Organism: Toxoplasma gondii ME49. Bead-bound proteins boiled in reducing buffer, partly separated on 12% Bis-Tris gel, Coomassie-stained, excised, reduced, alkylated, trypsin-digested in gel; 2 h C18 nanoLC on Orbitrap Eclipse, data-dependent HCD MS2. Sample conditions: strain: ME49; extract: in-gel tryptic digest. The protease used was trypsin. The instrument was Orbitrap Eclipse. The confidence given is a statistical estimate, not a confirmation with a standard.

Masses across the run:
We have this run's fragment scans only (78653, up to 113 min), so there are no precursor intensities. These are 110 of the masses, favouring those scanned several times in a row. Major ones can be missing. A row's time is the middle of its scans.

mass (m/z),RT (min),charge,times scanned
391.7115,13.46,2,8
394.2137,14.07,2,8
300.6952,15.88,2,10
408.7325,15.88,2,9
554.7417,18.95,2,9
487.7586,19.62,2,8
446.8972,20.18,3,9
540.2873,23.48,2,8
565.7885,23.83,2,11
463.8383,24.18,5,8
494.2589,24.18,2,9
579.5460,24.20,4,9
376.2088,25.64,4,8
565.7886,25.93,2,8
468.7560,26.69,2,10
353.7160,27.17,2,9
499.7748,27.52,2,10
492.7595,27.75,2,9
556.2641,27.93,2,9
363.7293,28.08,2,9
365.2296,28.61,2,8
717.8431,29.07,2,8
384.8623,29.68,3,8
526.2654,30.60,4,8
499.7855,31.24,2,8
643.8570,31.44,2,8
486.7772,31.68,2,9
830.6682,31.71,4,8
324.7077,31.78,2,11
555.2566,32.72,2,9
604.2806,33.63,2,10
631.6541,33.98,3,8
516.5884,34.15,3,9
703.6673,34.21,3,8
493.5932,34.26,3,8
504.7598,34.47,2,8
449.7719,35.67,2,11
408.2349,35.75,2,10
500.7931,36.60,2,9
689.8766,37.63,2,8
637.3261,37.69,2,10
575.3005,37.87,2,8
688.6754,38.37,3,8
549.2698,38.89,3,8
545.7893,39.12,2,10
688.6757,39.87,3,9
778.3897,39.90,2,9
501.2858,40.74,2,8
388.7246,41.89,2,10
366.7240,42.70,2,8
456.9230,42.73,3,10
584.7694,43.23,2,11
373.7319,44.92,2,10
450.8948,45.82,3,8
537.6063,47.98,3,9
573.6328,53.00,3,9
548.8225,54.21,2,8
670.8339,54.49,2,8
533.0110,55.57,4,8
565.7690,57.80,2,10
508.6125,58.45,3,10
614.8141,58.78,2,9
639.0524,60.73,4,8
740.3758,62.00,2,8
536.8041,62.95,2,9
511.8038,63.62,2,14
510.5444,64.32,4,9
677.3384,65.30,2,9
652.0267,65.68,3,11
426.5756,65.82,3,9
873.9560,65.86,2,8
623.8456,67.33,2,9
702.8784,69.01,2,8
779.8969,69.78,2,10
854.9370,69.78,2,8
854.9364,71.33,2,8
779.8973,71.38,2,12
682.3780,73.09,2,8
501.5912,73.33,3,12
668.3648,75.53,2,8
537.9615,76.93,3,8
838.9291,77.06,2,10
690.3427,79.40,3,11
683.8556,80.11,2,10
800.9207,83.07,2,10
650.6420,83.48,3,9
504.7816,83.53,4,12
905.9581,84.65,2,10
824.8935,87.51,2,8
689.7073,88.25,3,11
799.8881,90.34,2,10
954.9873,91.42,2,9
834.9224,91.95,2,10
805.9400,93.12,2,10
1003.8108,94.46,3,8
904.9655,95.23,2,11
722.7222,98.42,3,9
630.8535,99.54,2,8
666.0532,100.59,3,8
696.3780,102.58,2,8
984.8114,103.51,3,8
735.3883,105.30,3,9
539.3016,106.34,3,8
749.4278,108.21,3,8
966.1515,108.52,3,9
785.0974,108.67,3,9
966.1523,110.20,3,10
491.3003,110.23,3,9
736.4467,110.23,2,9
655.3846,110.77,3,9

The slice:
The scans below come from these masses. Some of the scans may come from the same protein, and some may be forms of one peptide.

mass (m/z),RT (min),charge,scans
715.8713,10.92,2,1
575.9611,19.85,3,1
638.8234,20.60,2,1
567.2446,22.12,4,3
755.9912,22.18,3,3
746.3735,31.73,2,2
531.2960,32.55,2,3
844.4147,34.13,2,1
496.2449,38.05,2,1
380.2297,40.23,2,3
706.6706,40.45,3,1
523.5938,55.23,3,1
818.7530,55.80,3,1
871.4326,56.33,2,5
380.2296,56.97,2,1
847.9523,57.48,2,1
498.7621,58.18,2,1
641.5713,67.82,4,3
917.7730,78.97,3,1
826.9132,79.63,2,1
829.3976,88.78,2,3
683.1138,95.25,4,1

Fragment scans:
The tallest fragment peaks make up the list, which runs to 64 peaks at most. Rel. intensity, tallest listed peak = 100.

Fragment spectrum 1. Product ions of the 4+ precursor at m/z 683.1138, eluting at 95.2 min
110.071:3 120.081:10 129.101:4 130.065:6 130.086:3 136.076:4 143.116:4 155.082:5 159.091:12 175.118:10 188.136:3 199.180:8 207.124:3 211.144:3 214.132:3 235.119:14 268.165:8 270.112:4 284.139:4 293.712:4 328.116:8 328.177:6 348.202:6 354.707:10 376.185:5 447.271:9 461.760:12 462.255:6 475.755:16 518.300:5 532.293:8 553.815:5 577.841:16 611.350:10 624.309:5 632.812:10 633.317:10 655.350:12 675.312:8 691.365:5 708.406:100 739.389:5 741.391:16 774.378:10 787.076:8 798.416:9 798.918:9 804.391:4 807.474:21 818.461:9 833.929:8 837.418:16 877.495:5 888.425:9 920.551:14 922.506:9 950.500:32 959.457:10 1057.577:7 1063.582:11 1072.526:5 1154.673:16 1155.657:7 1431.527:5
Peptide call: GRPWWPGLLANPDDPHLVPPLPER, 99%
Explained peaks:
110.071: imm(H)
155.082: int(PG)
159.091: imm(W)
175.118: y1
207.124: int(PH-CO)
211.144: int(PL)
214.132: b2
235.119: int(PH)
268.165: int(PGL)
284.139: int(PW)
328.116: int(PDD)
348.202: int(PHL)
354.707: y6²⁺
447.271: int(PHLV)
462.255: y12³⁺
475.755: b8²⁺
532.293: b9²⁺
577.841: y10²⁺
611.350: y5
675.312: int(PDDPHL)
708.406: y6
739.389: b20³⁺
741.391: y13²⁺
798.416: y14²⁺
798.918: y14²⁺ iso1
807.474: y7
833.929: y15²⁺
837.418: b7
920.551: y8
922.506: a8
950.500: b8
1063.582: b9
1154.673: y10

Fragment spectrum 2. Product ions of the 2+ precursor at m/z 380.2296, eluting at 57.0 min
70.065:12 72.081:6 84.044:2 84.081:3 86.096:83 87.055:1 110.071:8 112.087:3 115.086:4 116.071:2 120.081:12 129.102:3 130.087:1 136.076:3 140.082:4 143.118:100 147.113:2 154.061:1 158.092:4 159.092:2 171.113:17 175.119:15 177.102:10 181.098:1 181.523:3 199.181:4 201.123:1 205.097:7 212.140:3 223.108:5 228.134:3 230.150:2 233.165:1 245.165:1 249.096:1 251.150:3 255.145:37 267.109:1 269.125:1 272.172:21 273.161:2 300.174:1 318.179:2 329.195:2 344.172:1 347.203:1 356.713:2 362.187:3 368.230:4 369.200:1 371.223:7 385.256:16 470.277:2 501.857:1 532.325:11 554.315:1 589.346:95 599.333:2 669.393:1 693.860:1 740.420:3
Peptide call: GLGFLPR, 99%
Explained peaks:
70.065: imm(P)
86.096: imm(L/I)
112.087: imm(R-NH3)
120.081: imm(F)
143.118: a2
158.092: y1-NH3
171.113: b2
175.119: y1
177.102: int(GF-CO)
205.097: int(GF)
228.134: b3
255.145: y2-NH3
272.172: y2
318.179: int(LGF)
368.230: y3-NH3
371.223: precursor-H2O²⁺
385.256: y3
470.277: b5-H2O
532.325: y4
589.346: y5

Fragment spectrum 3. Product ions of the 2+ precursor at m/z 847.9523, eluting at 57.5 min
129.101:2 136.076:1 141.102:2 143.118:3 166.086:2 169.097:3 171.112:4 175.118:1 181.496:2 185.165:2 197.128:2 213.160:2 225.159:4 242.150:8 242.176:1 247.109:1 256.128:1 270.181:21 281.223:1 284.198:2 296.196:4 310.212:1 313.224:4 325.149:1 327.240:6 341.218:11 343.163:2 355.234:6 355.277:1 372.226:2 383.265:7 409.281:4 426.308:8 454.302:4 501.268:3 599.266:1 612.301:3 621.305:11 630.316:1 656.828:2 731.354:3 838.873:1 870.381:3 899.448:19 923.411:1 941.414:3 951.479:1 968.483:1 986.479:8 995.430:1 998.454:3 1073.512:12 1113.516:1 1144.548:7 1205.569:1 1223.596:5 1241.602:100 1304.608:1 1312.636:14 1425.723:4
Peptide call: GLVLAPASSPATEEAGPK, 99%
Explained peaks:
129.101: y1-H2O
141.102: int(AP-CO)
143.118: a2
169.097: int(AP)
171.112: b2
185.165: int(LV-CO)
213.160: int(LV)
256.128: int(PAS)
270.181: b3
284.198: int(VLA)
343.163: int(PASS)
372.226: y4
383.265: b4
426.308: a5
454.302: b5
501.268: y5
599.266: int(PATEEA)
612.301: y6-H2O
621.305: y13²⁺
630.316: y6
656.828: y14²⁺
731.354: y7
899.448: y9
986.479: y10
1073.512: y11
1144.548: y12
1223.596: y13-H2O
1241.602: y13
1312.636: y14
1425.723: y15

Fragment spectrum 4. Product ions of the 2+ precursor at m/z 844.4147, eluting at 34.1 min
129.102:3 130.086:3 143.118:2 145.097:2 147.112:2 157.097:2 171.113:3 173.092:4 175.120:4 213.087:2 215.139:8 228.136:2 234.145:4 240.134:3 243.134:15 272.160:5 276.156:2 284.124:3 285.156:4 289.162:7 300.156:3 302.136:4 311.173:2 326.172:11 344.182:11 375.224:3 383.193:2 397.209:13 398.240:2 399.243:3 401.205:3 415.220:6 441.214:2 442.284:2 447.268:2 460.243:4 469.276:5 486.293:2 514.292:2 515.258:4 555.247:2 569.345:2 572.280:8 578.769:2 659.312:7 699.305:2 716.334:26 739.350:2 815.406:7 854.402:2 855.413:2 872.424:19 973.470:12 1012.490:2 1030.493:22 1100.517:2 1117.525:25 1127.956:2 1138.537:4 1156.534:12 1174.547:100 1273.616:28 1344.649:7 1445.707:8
Peptide call: LETAVGSGTGVGSGPENR, 99%
Explained peaks:
129.102: int(VG-CO)
143.118: int(AV-CO)
145.097: int(TA-CO)
157.097: int(VG)
171.113: int(AV)
173.092: int(TA)
175.120: y1
215.139: a2
228.136: int(AVG)
243.134: b2
272.160: int(TAV)
284.124: int(GPE)
289.162: y2
302.136: int(ETA)
326.172: b3-H2O
344.182: b3
397.209: b4-H2O
401.205: int(ETAV)
415.220: b4
486.293: a5
514.292: b5
515.258: y4
572.280: y5
578.769: y13-H2O²⁺
659.312: y6
699.305: y7-NH3
716.334: y7
815.406: y8
872.424: y9
973.470: y10
1012.490: y11-H2O
1030.493: y11
1117.525: y12
1156.534: y13-H2O
1174.547: y13
1273.616: y14
1344.649: y15
1445.707: y16

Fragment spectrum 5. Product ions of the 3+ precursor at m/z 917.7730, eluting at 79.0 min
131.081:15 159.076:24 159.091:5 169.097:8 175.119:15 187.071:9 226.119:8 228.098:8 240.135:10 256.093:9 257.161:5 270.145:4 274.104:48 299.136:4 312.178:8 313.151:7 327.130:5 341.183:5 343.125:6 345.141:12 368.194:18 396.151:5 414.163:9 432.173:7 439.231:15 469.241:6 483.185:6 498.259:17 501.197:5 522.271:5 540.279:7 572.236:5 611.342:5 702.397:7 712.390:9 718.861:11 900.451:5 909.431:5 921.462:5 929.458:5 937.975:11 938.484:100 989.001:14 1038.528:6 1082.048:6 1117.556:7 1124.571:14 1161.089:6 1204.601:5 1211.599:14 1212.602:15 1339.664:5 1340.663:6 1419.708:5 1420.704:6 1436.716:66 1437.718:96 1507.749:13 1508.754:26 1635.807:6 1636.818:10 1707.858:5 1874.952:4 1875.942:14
Peptide call: SADASSASVTPAAQAPQSWPETIWHR, 99%
Explained peaks:
131.081: a2
159.076: b2
159.091: imm(W)
169.097: int(PA)
175.119: y1
187.071: int(AD)
226.119: int(PQ)
240.135: int(PAA)
256.093: b3-H2O
270.145: int(TPA)
274.104: b3
312.178: y2
313.151: int(PQS)
327.130: b4-H2O
341.183: int(TPAA)
345.141: b4
368.194: int(PAAQ)
414.163: b5-H2O
432.173: b5
439.231: int(PAAQA)
498.259: y3
501.197: b6-H2O
572.236: b7-H2O
611.342: y4
712.390: y5
718.861: y11²⁺
921.462: y7-NH3
929.458: y16-NH3²⁺
937.975: y16²⁺
938.484: y7
1124.571: y8
1211.599: y9
1212.602: y9 iso1
1339.664: y10
1340.663: y10 iso1
1419.708: y11-NH3
1420.704: y11-NH3 iso1
1436.716: y11
1437.718: y11 iso1
1507.749: y12
1635.807: y13
1636.818: y13 iso1
1874.952: y16

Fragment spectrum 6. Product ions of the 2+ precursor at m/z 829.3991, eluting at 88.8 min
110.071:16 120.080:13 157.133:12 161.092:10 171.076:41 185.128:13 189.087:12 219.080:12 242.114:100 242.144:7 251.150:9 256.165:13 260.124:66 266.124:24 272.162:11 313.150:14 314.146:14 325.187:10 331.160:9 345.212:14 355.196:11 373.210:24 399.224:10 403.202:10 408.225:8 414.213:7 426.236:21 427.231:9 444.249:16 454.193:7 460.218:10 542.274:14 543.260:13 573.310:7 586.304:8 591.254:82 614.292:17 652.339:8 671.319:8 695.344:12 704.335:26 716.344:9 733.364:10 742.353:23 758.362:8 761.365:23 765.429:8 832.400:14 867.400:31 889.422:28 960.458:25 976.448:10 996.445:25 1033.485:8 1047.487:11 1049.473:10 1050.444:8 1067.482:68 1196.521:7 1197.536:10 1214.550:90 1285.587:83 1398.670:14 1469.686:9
Peptide call: TSALAFAEYLHQSGY, 99%
Explained peaks:
110.071: imm(H)
120.080: imm(F)
157.133: int(AL-CO)
161.092: a2
171.076: b2-H2O
185.128: int(AL)
189.087: b2
242.114: b3-H2O
251.150: int(LH)
256.165: int(ALA)
260.124: b3
266.124: int(HQ)
272.162: int(SAL)
345.212: a4
355.196: b4-H2O
373.210: b4
414.213: int(YLH)
426.236: b5-H2O
444.249: b5
454.193: y4
542.274: int(YLHQ)
543.260: int(EYLH)
573.310: b6-H2O
591.254: y5
704.335: y6
867.400: y7
996.445: y8
1049.473: y9-H2O
1067.482: y9
1214.550: y10
1285.587: y11
1398.670: y12

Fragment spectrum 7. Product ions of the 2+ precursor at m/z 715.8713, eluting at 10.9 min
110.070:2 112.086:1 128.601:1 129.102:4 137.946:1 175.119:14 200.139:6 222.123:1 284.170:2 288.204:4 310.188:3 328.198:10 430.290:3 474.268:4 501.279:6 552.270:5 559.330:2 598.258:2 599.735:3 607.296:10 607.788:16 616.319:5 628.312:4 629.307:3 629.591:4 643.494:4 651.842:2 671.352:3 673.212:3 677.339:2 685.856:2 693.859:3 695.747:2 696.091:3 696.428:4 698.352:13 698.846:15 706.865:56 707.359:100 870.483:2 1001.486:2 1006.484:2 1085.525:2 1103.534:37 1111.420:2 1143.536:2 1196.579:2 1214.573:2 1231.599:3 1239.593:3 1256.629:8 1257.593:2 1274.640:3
Peptide call: AKQPSSDKDGEIR, 90%
Explained peaks:
112.086: imm(R-NH3)
175.119: y1
200.139: b2
288.204: y2
310.188: b3-H2O
328.198: b3
474.268: y4
552.270: y10²⁺
607.296: y11-H2O²⁺
607.788: y11-NH3²⁺
671.352: y12-H2O²⁺
706.865: precursor-H2O²⁺
707.359: precursor-NH3²⁺
1006.484: y9
1085.525: y10-H2O
1103.534: y10
1143.536: b11
1214.573: y11-NH3
1231.599: y11
1239.593: b12-NH3
1256.629: b12

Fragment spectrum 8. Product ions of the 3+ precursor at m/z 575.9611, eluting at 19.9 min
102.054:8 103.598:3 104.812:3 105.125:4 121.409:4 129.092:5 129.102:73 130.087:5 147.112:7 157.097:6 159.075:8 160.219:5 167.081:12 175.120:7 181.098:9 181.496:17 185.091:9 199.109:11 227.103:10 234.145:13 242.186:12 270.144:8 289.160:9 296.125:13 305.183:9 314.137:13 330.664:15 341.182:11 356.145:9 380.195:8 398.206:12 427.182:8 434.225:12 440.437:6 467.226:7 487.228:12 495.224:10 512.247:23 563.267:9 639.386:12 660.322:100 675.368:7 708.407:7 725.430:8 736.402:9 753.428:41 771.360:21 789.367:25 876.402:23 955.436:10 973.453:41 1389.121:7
Peptide call: KIPTAAGNPSEPEEASK, 99%
Explained peaks:
102.054: imm(E)
129.102: y1-H2O
130.087: y1-NH3
147.112: y1
157.097: int(PS-CO)
159.075: int(AS)
167.081: int(PS-H2O)
181.098: int(PT-H2O)
185.091: int(PS)
199.109: int(PT)
227.103: int(EP)
234.145: y2
242.186: b2
270.144: int(PTA)
296.125: int(PSE-H2O)
305.183: y3
314.137: int(PSE)
330.664: y6²⁺
341.182: int(PTAA)
356.145: int(EPE)
398.206: int(PTAAG)
427.182: int(PEEA)
434.225: y4
487.228: y9²⁺
512.247: int(PTAAGN)
563.267: y5
639.386: b7
660.322: y6
725.430: a8
736.402: b8-NH3
753.428: b8
771.360: y7-H2O
789.367: y7
876.402: y8
955.436: y9-H2O
973.453: y9

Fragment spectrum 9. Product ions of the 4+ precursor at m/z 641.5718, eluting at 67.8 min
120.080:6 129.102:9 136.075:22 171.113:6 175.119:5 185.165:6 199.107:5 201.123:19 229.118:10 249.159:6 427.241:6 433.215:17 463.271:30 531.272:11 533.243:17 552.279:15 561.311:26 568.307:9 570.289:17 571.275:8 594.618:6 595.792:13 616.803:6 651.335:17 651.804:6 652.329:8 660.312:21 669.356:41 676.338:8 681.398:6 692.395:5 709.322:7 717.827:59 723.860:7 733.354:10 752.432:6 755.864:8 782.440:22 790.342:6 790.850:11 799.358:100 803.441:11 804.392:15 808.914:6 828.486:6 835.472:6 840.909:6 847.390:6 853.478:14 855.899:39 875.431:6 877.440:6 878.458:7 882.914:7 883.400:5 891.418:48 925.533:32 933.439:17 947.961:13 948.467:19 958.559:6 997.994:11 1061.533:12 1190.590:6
Peptide call: TPNGSIVIALYDEEKEQDKGNSR, 98%
Explained peaks:
136.075: imm(Y)
171.113: a2
175.119: y1
199.107: b2
201.123: int(SI)
433.215: y4
531.272: y9²⁺
533.243: y13³⁺
552.279: b6-H2O
561.311: y5
568.307: int(PNGSIV)
570.289: b6
594.618: y15³⁺
595.792: y10²⁺
651.804: y11-NH3²⁺
652.329: b7-NH3
660.312: y11²⁺
669.356: b7
676.338: y6
717.827: y12²⁺
782.440: b8
790.850: y13-NH3²⁺
799.358: y13²⁺
804.392: y7
835.472: b9-H2O
847.390: y14-NH3²⁺
853.478: b9
855.899: y14²⁺
882.914: y15-NH3²⁺
891.418: y15²⁺
933.439: y8
947.961: y16²⁺
948.467: y16²⁺ iso1
1061.533: y9

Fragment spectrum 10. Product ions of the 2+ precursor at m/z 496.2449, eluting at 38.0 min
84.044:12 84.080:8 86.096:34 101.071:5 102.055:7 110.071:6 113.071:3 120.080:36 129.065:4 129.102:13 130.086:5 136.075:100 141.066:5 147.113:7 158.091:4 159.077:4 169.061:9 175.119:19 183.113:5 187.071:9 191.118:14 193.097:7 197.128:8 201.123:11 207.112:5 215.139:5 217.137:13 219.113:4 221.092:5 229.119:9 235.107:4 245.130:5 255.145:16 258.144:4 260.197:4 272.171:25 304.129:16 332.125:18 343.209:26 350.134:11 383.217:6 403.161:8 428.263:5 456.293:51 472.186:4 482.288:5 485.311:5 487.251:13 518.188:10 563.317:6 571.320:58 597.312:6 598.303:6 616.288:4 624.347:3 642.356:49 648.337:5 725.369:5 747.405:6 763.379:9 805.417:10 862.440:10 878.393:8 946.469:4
Peptide call: EGYADLAPR, 99%
Explained peaks:
84.044: imm(E-H2O)
86.096: imm(L/I)
102.055: a1
136.075: imm(Y)
158.091: y1-NH3
159.077: a2
169.061: b2-H2O
175.119: y1
187.071: b2
193.097: int(GY-CO)
201.123: int(DL-CO)
207.112: int(YA-CO)
221.092: int(GY)
229.119: int(DL)
235.107: int(YA)
255.145: y2-NH3
272.171: y2
332.125: b3-H2O
343.209: y3
350.134: b3
403.161: b4-H2O
456.293: y4
518.188: b5-H2O
571.320: y5
624.347: y6-H2O
642.356: y6
805.417: y7
862.440: y8

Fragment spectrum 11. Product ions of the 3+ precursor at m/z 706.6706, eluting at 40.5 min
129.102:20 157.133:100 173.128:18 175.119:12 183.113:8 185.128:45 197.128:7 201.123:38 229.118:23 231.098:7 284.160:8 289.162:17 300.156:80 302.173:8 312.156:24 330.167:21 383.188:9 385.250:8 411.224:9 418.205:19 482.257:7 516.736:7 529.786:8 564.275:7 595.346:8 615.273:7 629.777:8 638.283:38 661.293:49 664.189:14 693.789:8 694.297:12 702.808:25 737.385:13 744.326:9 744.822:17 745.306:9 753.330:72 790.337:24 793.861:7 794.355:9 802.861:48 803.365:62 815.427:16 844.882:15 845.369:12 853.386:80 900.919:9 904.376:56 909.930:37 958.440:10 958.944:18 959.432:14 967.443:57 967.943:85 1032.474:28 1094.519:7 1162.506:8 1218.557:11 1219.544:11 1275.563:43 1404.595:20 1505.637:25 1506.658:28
Peptide call: ALDLTVTEGGEKNEGGEEGGR, 99%
Explained peaks:
157.133: a2
173.128: int(TV-CO)
175.119: y1
183.113: int(TV-H2O)
185.128: b2
201.123: int(TV)
229.118: int(LD)
231.098: int(TE)
284.160: int(TVT-H2O)
289.162: y3
300.156: b3
302.173: int(TVT)
312.156: int(DLT-H2O)
330.167: int(DLT)
418.205: y4
516.736: y10²⁺
595.346: b6-H2O
629.777: y13-NH3²⁺
638.283: y13²⁺
661.293: y7
693.789: y14-H2O²⁺
694.297: y14-NH3²⁺
702.808: y14²⁺
744.326: y15-H2O²⁺
744.822: y15-NH3²⁺
753.330: y15²⁺
790.337: y8
793.861: y16-H2O²⁺
794.355: y16-NH3²⁺
802.861: y16²⁺
803.365: y16²⁺ iso1
844.882: y17-NH3²⁺
853.386: y17²⁺
900.919: y18-H2O²⁺
904.376: y9
909.930: y18²⁺
958.440: y19-H2O²⁺
958.944: y19-H2O²⁺ iso1
967.443: y19²⁺
967.943: y19²⁺ iso1
1032.474: y10
1275.563: y13
1404.595: y14
1505.637: y15

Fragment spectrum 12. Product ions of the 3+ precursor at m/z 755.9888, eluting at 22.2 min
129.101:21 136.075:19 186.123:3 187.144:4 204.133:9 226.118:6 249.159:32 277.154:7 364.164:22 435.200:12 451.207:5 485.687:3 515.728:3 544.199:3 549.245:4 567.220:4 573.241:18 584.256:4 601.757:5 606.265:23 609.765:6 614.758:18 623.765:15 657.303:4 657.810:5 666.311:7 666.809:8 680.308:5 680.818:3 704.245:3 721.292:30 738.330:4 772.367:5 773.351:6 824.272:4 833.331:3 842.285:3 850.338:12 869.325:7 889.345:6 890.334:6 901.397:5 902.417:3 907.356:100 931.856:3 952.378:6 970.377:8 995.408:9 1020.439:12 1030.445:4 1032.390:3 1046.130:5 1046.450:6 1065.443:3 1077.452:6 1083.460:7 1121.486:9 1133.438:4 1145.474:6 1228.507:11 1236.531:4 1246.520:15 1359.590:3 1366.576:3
Peptide call: LYKDDHEEDTIGEDGNAC[Carbamidomethyl]GK, 99%
Explained peaks:
129.101: y1-H2O
136.075: imm(Y)
186.123: y2-H2O
204.133: y2
249.159: a2
277.154: b2
364.164: y3
435.200: y4
451.207: b7²⁺
515.728: b8²⁺
549.245: y5
573.241: b9²⁺
606.265: y6
614.758: b10-H2O²⁺
623.765: b10²⁺
680.308: b11²⁺
721.292: y7
772.367: b6
850.338: y8
889.345: y9-H2O
890.334: y9-NH3
901.397: b7
907.356: y9
995.408: y18²⁺
1020.439: y10
1030.445: b8
1121.486: y11
1145.474: b9
1228.507: b10-H2O
1246.520: b10
1359.590: b11

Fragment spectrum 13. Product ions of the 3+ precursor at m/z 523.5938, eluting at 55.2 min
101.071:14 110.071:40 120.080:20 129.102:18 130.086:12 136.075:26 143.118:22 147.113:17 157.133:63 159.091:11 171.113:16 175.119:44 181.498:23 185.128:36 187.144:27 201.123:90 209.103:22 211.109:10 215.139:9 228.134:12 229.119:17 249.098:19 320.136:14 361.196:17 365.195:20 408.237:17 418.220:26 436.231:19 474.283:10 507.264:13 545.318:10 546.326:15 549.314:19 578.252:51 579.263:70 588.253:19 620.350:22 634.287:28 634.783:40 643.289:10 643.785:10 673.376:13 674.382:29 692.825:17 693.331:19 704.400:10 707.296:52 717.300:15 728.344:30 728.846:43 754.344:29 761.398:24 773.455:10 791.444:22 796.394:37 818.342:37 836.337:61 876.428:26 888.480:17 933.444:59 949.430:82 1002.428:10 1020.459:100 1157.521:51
Peptide call: LAVQHALEEC[Carbamidomethyl]GWR, 99%
Explained peaks:
101.071: imm(Q)
110.071: imm(H)
143.118: int(AV-CO)
157.133: a2
159.091: imm(W)
171.113: int(AV)
175.119: y1
185.128: b2
209.103: int(HA)
228.134: int(VQ)
361.196: y2
365.195: int(VQH)
418.220: y3
436.231: int(AVQH)
549.314: b5
578.252: y4
579.263: y9²⁺
620.350: b6
634.287: y10-H2O²⁺
634.783: y10-NH3²⁺
643.289: y10²⁺
643.785: y10²⁺ iso1
692.825: y11²⁺
693.331: y11²⁺ iso1
707.296: y5
728.344: y12²⁺
728.846: y12²⁺ iso1
836.337: y6
949.430: y7
1020.459: y8
1157.521: y9

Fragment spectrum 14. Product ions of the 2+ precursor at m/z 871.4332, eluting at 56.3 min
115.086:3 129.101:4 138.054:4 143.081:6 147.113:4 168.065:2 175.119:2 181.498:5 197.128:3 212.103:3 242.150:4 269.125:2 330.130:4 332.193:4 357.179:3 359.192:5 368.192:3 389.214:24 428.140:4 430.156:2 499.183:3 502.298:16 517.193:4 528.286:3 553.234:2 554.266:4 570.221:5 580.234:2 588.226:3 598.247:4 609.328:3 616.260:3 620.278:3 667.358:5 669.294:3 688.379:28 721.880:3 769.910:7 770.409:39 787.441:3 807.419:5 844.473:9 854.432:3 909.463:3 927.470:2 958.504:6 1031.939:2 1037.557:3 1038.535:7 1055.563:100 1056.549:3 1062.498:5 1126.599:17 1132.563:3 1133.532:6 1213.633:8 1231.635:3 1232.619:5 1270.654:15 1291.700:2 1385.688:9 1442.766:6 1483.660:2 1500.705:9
Peptide call: AAVDDGSAPNGVWIGGQK, 99%
Explained peaks:
115.086: a2
129.101: y1-H2O
143.081: b2
147.113: y1
212.103: int(PN)
242.150: b3
269.125: int(PNG)
330.130: int(VDD)
332.193: y3
357.179: b4
368.192: int(PNGV)
389.214: y4
502.298: y5
528.286: y10²⁺
598.247: b7-H2O
616.260: b7
667.358: int(PNGVWI)
688.379: y6
787.441: y7
844.473: y8
958.504: y9
1038.535: y10-NH3
1055.563: y10
1126.599: y11
1213.633: y12
1270.654: y13
1385.688: y14
1500.705: y15

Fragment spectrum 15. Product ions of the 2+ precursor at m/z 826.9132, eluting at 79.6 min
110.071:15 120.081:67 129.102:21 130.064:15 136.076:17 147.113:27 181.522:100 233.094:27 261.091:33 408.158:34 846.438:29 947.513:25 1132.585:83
Peptide call: EMFLGQTAEVAELSK, 90%
Explained peaks:
120.081: imm(F)
129.102: y1-H2O
147.113: y1
233.094: a2
261.091: b2
408.158: b3
947.513: y9
1132.585: y11

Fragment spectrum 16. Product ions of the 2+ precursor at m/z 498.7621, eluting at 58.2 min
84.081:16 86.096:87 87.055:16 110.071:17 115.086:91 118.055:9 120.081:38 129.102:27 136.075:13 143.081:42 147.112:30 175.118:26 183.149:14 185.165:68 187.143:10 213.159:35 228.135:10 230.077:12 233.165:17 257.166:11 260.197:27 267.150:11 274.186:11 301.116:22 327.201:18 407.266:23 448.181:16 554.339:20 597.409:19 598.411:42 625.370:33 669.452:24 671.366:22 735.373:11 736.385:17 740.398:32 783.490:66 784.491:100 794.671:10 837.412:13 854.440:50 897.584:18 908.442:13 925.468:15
Peptide call: AANDAFFLK, 99%
Explained peaks:
84.081: imm(K-NH3)
86.096: imm(L/I)
87.055: imm(N)
115.086: a2
120.081: imm(F)
129.102: y1-H2O
143.081: b2
147.112: y1
230.077: int(ND)
260.197: y2
301.116: int(AND)
407.266: y3
448.181: int(NDAF)
554.339: y4
625.370: y5
740.398: y6
837.412: y7-NH3
854.440: y7
908.442: y8-NH3
925.468: y8

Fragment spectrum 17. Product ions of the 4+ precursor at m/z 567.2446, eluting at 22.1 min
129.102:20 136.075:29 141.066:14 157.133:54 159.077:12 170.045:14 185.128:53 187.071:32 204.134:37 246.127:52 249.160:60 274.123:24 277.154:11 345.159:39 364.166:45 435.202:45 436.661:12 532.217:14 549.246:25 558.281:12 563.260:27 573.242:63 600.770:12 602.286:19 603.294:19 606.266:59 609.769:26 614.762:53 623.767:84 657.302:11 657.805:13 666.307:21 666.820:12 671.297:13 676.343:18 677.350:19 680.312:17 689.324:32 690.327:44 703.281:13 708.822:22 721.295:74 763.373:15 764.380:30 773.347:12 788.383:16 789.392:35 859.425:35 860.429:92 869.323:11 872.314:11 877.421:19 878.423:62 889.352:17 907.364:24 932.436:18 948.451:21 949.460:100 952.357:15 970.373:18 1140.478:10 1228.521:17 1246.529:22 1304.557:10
The same neutral mass as scan 12, at another charge and at about the same time. Recurring here: scan 12's b11²⁺, y2, y3, y4, y5, y6, y7 and y9.
Peptide call: LYKDDHEEDTIGEDGNAC[Carbamidomethyl]GK, 99%
Explained peaks:
129.102: y1-H2O
136.075: imm(Y)
159.077: int(GE-CO)
187.071: int(GE)
204.134: y2
249.160: a2
277.154: b2
364.166: y3
435.202: y4
532.217: y5-NH3
549.246: y5
573.242: b9²⁺
606.266: y6
614.762: b10-H2O²⁺
623.767: b10²⁺
671.297: b11-H2O²⁺
680.312: b11²⁺
703.281: y7-H2O
708.822: b12²⁺
721.295: y7
773.347: b13²⁺
889.352: y9-H2O
907.364: y9
1228.521: b10-H2O
1246.529: b10
Probable co-eluting peptide: C[Carbamidomethyl]LAVSPDNTR (2+, m/z 566.77): b2 274.123, b3 345.159, y5 602.286, y6 689.324, y8 859.425

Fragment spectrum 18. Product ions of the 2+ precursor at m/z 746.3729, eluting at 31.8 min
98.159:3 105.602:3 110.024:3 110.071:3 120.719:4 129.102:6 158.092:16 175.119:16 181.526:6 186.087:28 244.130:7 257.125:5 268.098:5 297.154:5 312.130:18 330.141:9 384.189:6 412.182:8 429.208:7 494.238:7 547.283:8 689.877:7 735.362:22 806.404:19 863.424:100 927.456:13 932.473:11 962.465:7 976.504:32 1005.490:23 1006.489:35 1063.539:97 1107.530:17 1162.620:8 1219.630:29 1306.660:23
Peptide call: NASGVSLGASTATAER, 99%
Explained peaks:
158.092: a2
175.119: y1
186.087: b2
244.130: int(SGV)
312.130: b4-H2O
330.141: b4
412.182: b5-NH3
429.208: b5
547.283: y5
735.362: y7
806.404: y8
863.424: y9
927.456: b11-H2O
976.504: y10
1063.539: y11
1219.630: y13
1306.660: y14

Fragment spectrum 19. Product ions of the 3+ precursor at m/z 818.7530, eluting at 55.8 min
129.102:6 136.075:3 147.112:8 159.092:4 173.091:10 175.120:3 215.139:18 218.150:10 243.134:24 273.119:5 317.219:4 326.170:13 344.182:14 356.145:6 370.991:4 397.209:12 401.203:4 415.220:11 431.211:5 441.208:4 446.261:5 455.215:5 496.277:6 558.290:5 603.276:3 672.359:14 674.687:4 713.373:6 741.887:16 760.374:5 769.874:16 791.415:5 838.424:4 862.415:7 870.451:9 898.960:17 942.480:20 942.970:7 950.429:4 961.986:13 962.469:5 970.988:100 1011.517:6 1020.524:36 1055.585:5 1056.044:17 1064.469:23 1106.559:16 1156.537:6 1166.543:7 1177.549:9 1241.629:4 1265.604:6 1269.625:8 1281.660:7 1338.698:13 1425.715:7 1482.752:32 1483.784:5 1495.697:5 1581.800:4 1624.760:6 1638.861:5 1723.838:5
Against scan 4, this peptide measures about 766.42 Da heavier. Shared peaks include that scan's b2, b3 and b4. Moved by the same mass: scan 4's y2 to 1055.585 (y9 here), y4 to 1281.660 (y11 here), y5 to 1338.698 (y12 here), y6 to 1425.715 (y13 here), y7 to 1482.752 (y14 here).
Peptide call: LETAVGSGTGVGSGPENRIPEEVAK, 99%
Explained peaks:
129.102: y1-H2O
147.112: y1
173.091: int(TA)
215.139: a2
218.150: y2
243.134: b2
317.219: y3
326.170: b3-H2O
344.182: b3
356.145: int(PEE)
397.209: b4-H2O
401.203: int(ETAV)
415.220: b4
446.261: y4
455.215: int(PEEV)
496.277: b5-H2O
672.359: y6
713.373: y13²⁺
741.887: y14²⁺
791.415: y15²⁺
870.451: y17²⁺
898.960: y18²⁺
942.480: y19²⁺
961.986: y20-H2O²⁺
962.469: y20-NH3²⁺
970.988: y20²⁺
1011.517: b12-H2O
1020.524: y21²⁺
1055.585: y9
1056.044: y22²⁺
1106.559: y23²⁺
1281.660: y11
1338.698: y12
1425.715: y13
1482.752: y14
1495.697: b17-H2O
1581.800: y15
1638.861: y16

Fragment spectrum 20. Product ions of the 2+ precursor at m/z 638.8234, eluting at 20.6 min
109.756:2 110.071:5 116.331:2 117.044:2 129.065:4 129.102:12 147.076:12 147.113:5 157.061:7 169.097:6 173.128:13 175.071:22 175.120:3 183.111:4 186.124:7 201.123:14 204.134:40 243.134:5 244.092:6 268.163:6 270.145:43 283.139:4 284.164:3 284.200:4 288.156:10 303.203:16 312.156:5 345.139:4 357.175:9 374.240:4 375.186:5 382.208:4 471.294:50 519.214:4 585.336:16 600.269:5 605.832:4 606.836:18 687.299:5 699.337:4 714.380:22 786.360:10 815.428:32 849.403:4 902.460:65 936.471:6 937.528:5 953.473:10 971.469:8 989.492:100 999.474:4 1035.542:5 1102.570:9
Peptide call: SSLSSTENPAVGK, 99%
Explained peaks:
129.102: y1-H2O
147.076: a2
147.113: y1
157.061: b2-H2O
169.097: int(PA)
173.128: int(SL-CO)
175.071: b2
183.111: int(SL-H2O)
186.124: y2-H2O
201.123: int(SL)
204.134: y2
244.092: int(EN)
268.163: int(PAV)
270.145: b3-H2O
283.139: int(NPA)
288.156: b3
303.203: y3
345.139: int(TEN)
357.175: b4-H2O
374.240: y4
375.186: b4
382.208: int(NPAV)
471.294: y5
585.336: y6
714.380: y7
815.428: y8
902.460: y9
989.492: y10
1102.570: y11

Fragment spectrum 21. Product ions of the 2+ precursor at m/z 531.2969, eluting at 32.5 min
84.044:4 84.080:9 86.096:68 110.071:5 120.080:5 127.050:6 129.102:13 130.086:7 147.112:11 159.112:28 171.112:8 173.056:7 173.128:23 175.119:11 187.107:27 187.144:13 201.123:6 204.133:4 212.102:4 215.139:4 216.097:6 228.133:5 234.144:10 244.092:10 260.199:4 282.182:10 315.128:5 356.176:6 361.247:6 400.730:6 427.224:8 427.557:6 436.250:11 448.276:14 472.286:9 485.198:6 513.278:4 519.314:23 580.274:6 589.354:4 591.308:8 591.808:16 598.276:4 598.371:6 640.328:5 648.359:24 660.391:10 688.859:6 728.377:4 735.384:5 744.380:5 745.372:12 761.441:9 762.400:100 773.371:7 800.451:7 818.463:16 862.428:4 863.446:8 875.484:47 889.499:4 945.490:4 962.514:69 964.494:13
Peptide call: VSINEASTIK, 99%
Explained peaks:
84.044: imm(E-H2O)
84.080: imm(K-NH3)
86.096: imm(L/I)
129.102: y1-H2O
130.086: y1-NH3
147.112: y1
159.112: a2
173.128: int(SI-CO)
187.107: b2
187.144: int(TI-CO)
201.123: int(SI)
215.139: int(TI)
228.133: int(IN)
260.199: y2
282.182: b3-H2O
315.128: int(NEA)
361.247: y3
448.276: y4
519.314: y5
648.359: y6
745.372: y7-NH3
762.400: y7
875.484: y8
945.490: y9-NH3
962.514: y9
Probable co-eluting peptide: GDAGTAELLSK (2+, m/z 531.28): b2 173.056, y2 234.144, b3 244.092, y5 589.354, y6 660.391, y7 761.441, y8 818.463, y9 889.499

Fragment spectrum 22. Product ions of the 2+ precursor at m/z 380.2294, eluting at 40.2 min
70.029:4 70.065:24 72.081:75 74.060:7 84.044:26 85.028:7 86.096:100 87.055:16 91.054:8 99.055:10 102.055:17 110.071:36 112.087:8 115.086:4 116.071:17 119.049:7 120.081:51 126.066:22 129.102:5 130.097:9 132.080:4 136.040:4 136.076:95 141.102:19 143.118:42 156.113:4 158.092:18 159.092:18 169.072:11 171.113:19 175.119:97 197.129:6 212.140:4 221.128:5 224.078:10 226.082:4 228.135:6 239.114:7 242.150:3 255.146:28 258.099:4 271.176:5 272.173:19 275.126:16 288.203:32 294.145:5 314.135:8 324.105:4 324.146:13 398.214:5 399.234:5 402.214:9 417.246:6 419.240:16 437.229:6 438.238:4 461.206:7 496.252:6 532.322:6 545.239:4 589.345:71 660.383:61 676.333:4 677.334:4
The same precursor as scan 2, but 17 min earlier. The peaks in common include that scan's b2, b3, y1, y2, y4 and y5.
Peptide call: GLGFLPR, 70%; GLGLFPR, 10%
Two adjacent residues could be the other way round.
Explained peaks (top candidate):
70.065: imm(P)
86.096: imm(L/I)
112.087: imm(R-NH3)
120.081: imm(F)
143.118: a2
158.092: y1-NH3
171.113: b2
175.119: y1
228.135: b3
255.146: y2-NH3
272.173: y2
532.322: y4
589.345: y5

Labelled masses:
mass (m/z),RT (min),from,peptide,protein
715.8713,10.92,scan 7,AKQPSSDKDGEIR,PWWP domain-containing protein (S8EXH4)
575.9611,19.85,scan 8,KIPTAAGNPSEPEEASK,PWWP domain-containing protein (S8EXH4)
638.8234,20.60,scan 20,SSLSSTENPAVGK,PWWP domain-containing protein (S8EXH4)
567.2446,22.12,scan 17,LYKDDHEEDTIGEDGNAC[Carbamidomethyl]GK,PRF
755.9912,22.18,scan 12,LYKDDHEEDTIGEDGNAC[Carbamidomethyl]GK,PRF
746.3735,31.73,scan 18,NASGVSLGASTATAER,PWWP domain-containing protein (S8EXH4)
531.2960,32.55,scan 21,VSINEASTIK,PRF
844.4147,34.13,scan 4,LETAVGSGTGVGSGPENR,PWWP domain-containing protein (S8EXH4)
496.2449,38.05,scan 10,EGYADLAPR,PWWP domain-containing protein (S8EXH4)
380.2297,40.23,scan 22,GLGFLPR (uncertain),"PWWP domain-containing protein (S8EXH4), if the peptide is right"
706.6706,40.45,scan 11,ALDLTVTEGGEKNEGGEEGGR,PWWP domain-containing protein (S8EXH4)
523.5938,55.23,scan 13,LAVQHALEEC[Carbamidomethyl]GWR,PWWP domain-containing protein (S8EXH4)
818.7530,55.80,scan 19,LETAVGSGTGVGSGPENRIPEEVAK,PWWP domain-containing protein (S8EXH4)
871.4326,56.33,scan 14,AAVDDGSAPNGVWIGGQK,PRF
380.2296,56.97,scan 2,GLGFLPR,PWWP domain-containing protein (S8EXH4)
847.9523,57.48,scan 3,GLVLAPASSPATEEAGPK,PWWP domain-containing protein (S8EXH4)
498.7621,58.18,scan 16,AANDAFFLK,PWWP domain-containing protein (S8EXH4)
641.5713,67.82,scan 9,TPNGSIVIALYDEEKEQDKGNSR,PRF
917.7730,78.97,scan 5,SADASSASVTPAAQAPQSWPETIWHR,PWWP domain-containing protein (S8EXH4)
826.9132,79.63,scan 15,EMFLGQTAEVAELSK,PWWP domain-containing protein (S8EXH4)
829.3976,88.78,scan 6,TSALAFAEYLHQSGY,PRF
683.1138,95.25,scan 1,GRPWWPGLLANPDDPHLVPPLPER,PWWP domain-containing protein (S8EXH4)

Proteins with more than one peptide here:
- Scans 1, 2, 3, 4, 5, 7, 8, 10, 11, 13, 15, 16, 18, 19 and 20: 15 peptides of PWWP domain-containing protein (TGME49_225890, S8EXH4). These scans cover residues 198-210, 337-345, 365-388, 391-403, 427-435, 438-457, 512-528, 667-684, 765-779, 902-943, 1065-1089 and 2027-2047 of its 2114 residues. Scan 22 may belong here too.
- Scans 6, 9, 12, 14, 17 and 21: 5 peptides of Profilin (PRF, A0A125YS70). These scans cover residues 47-94 and 128-165 of its 165 residues.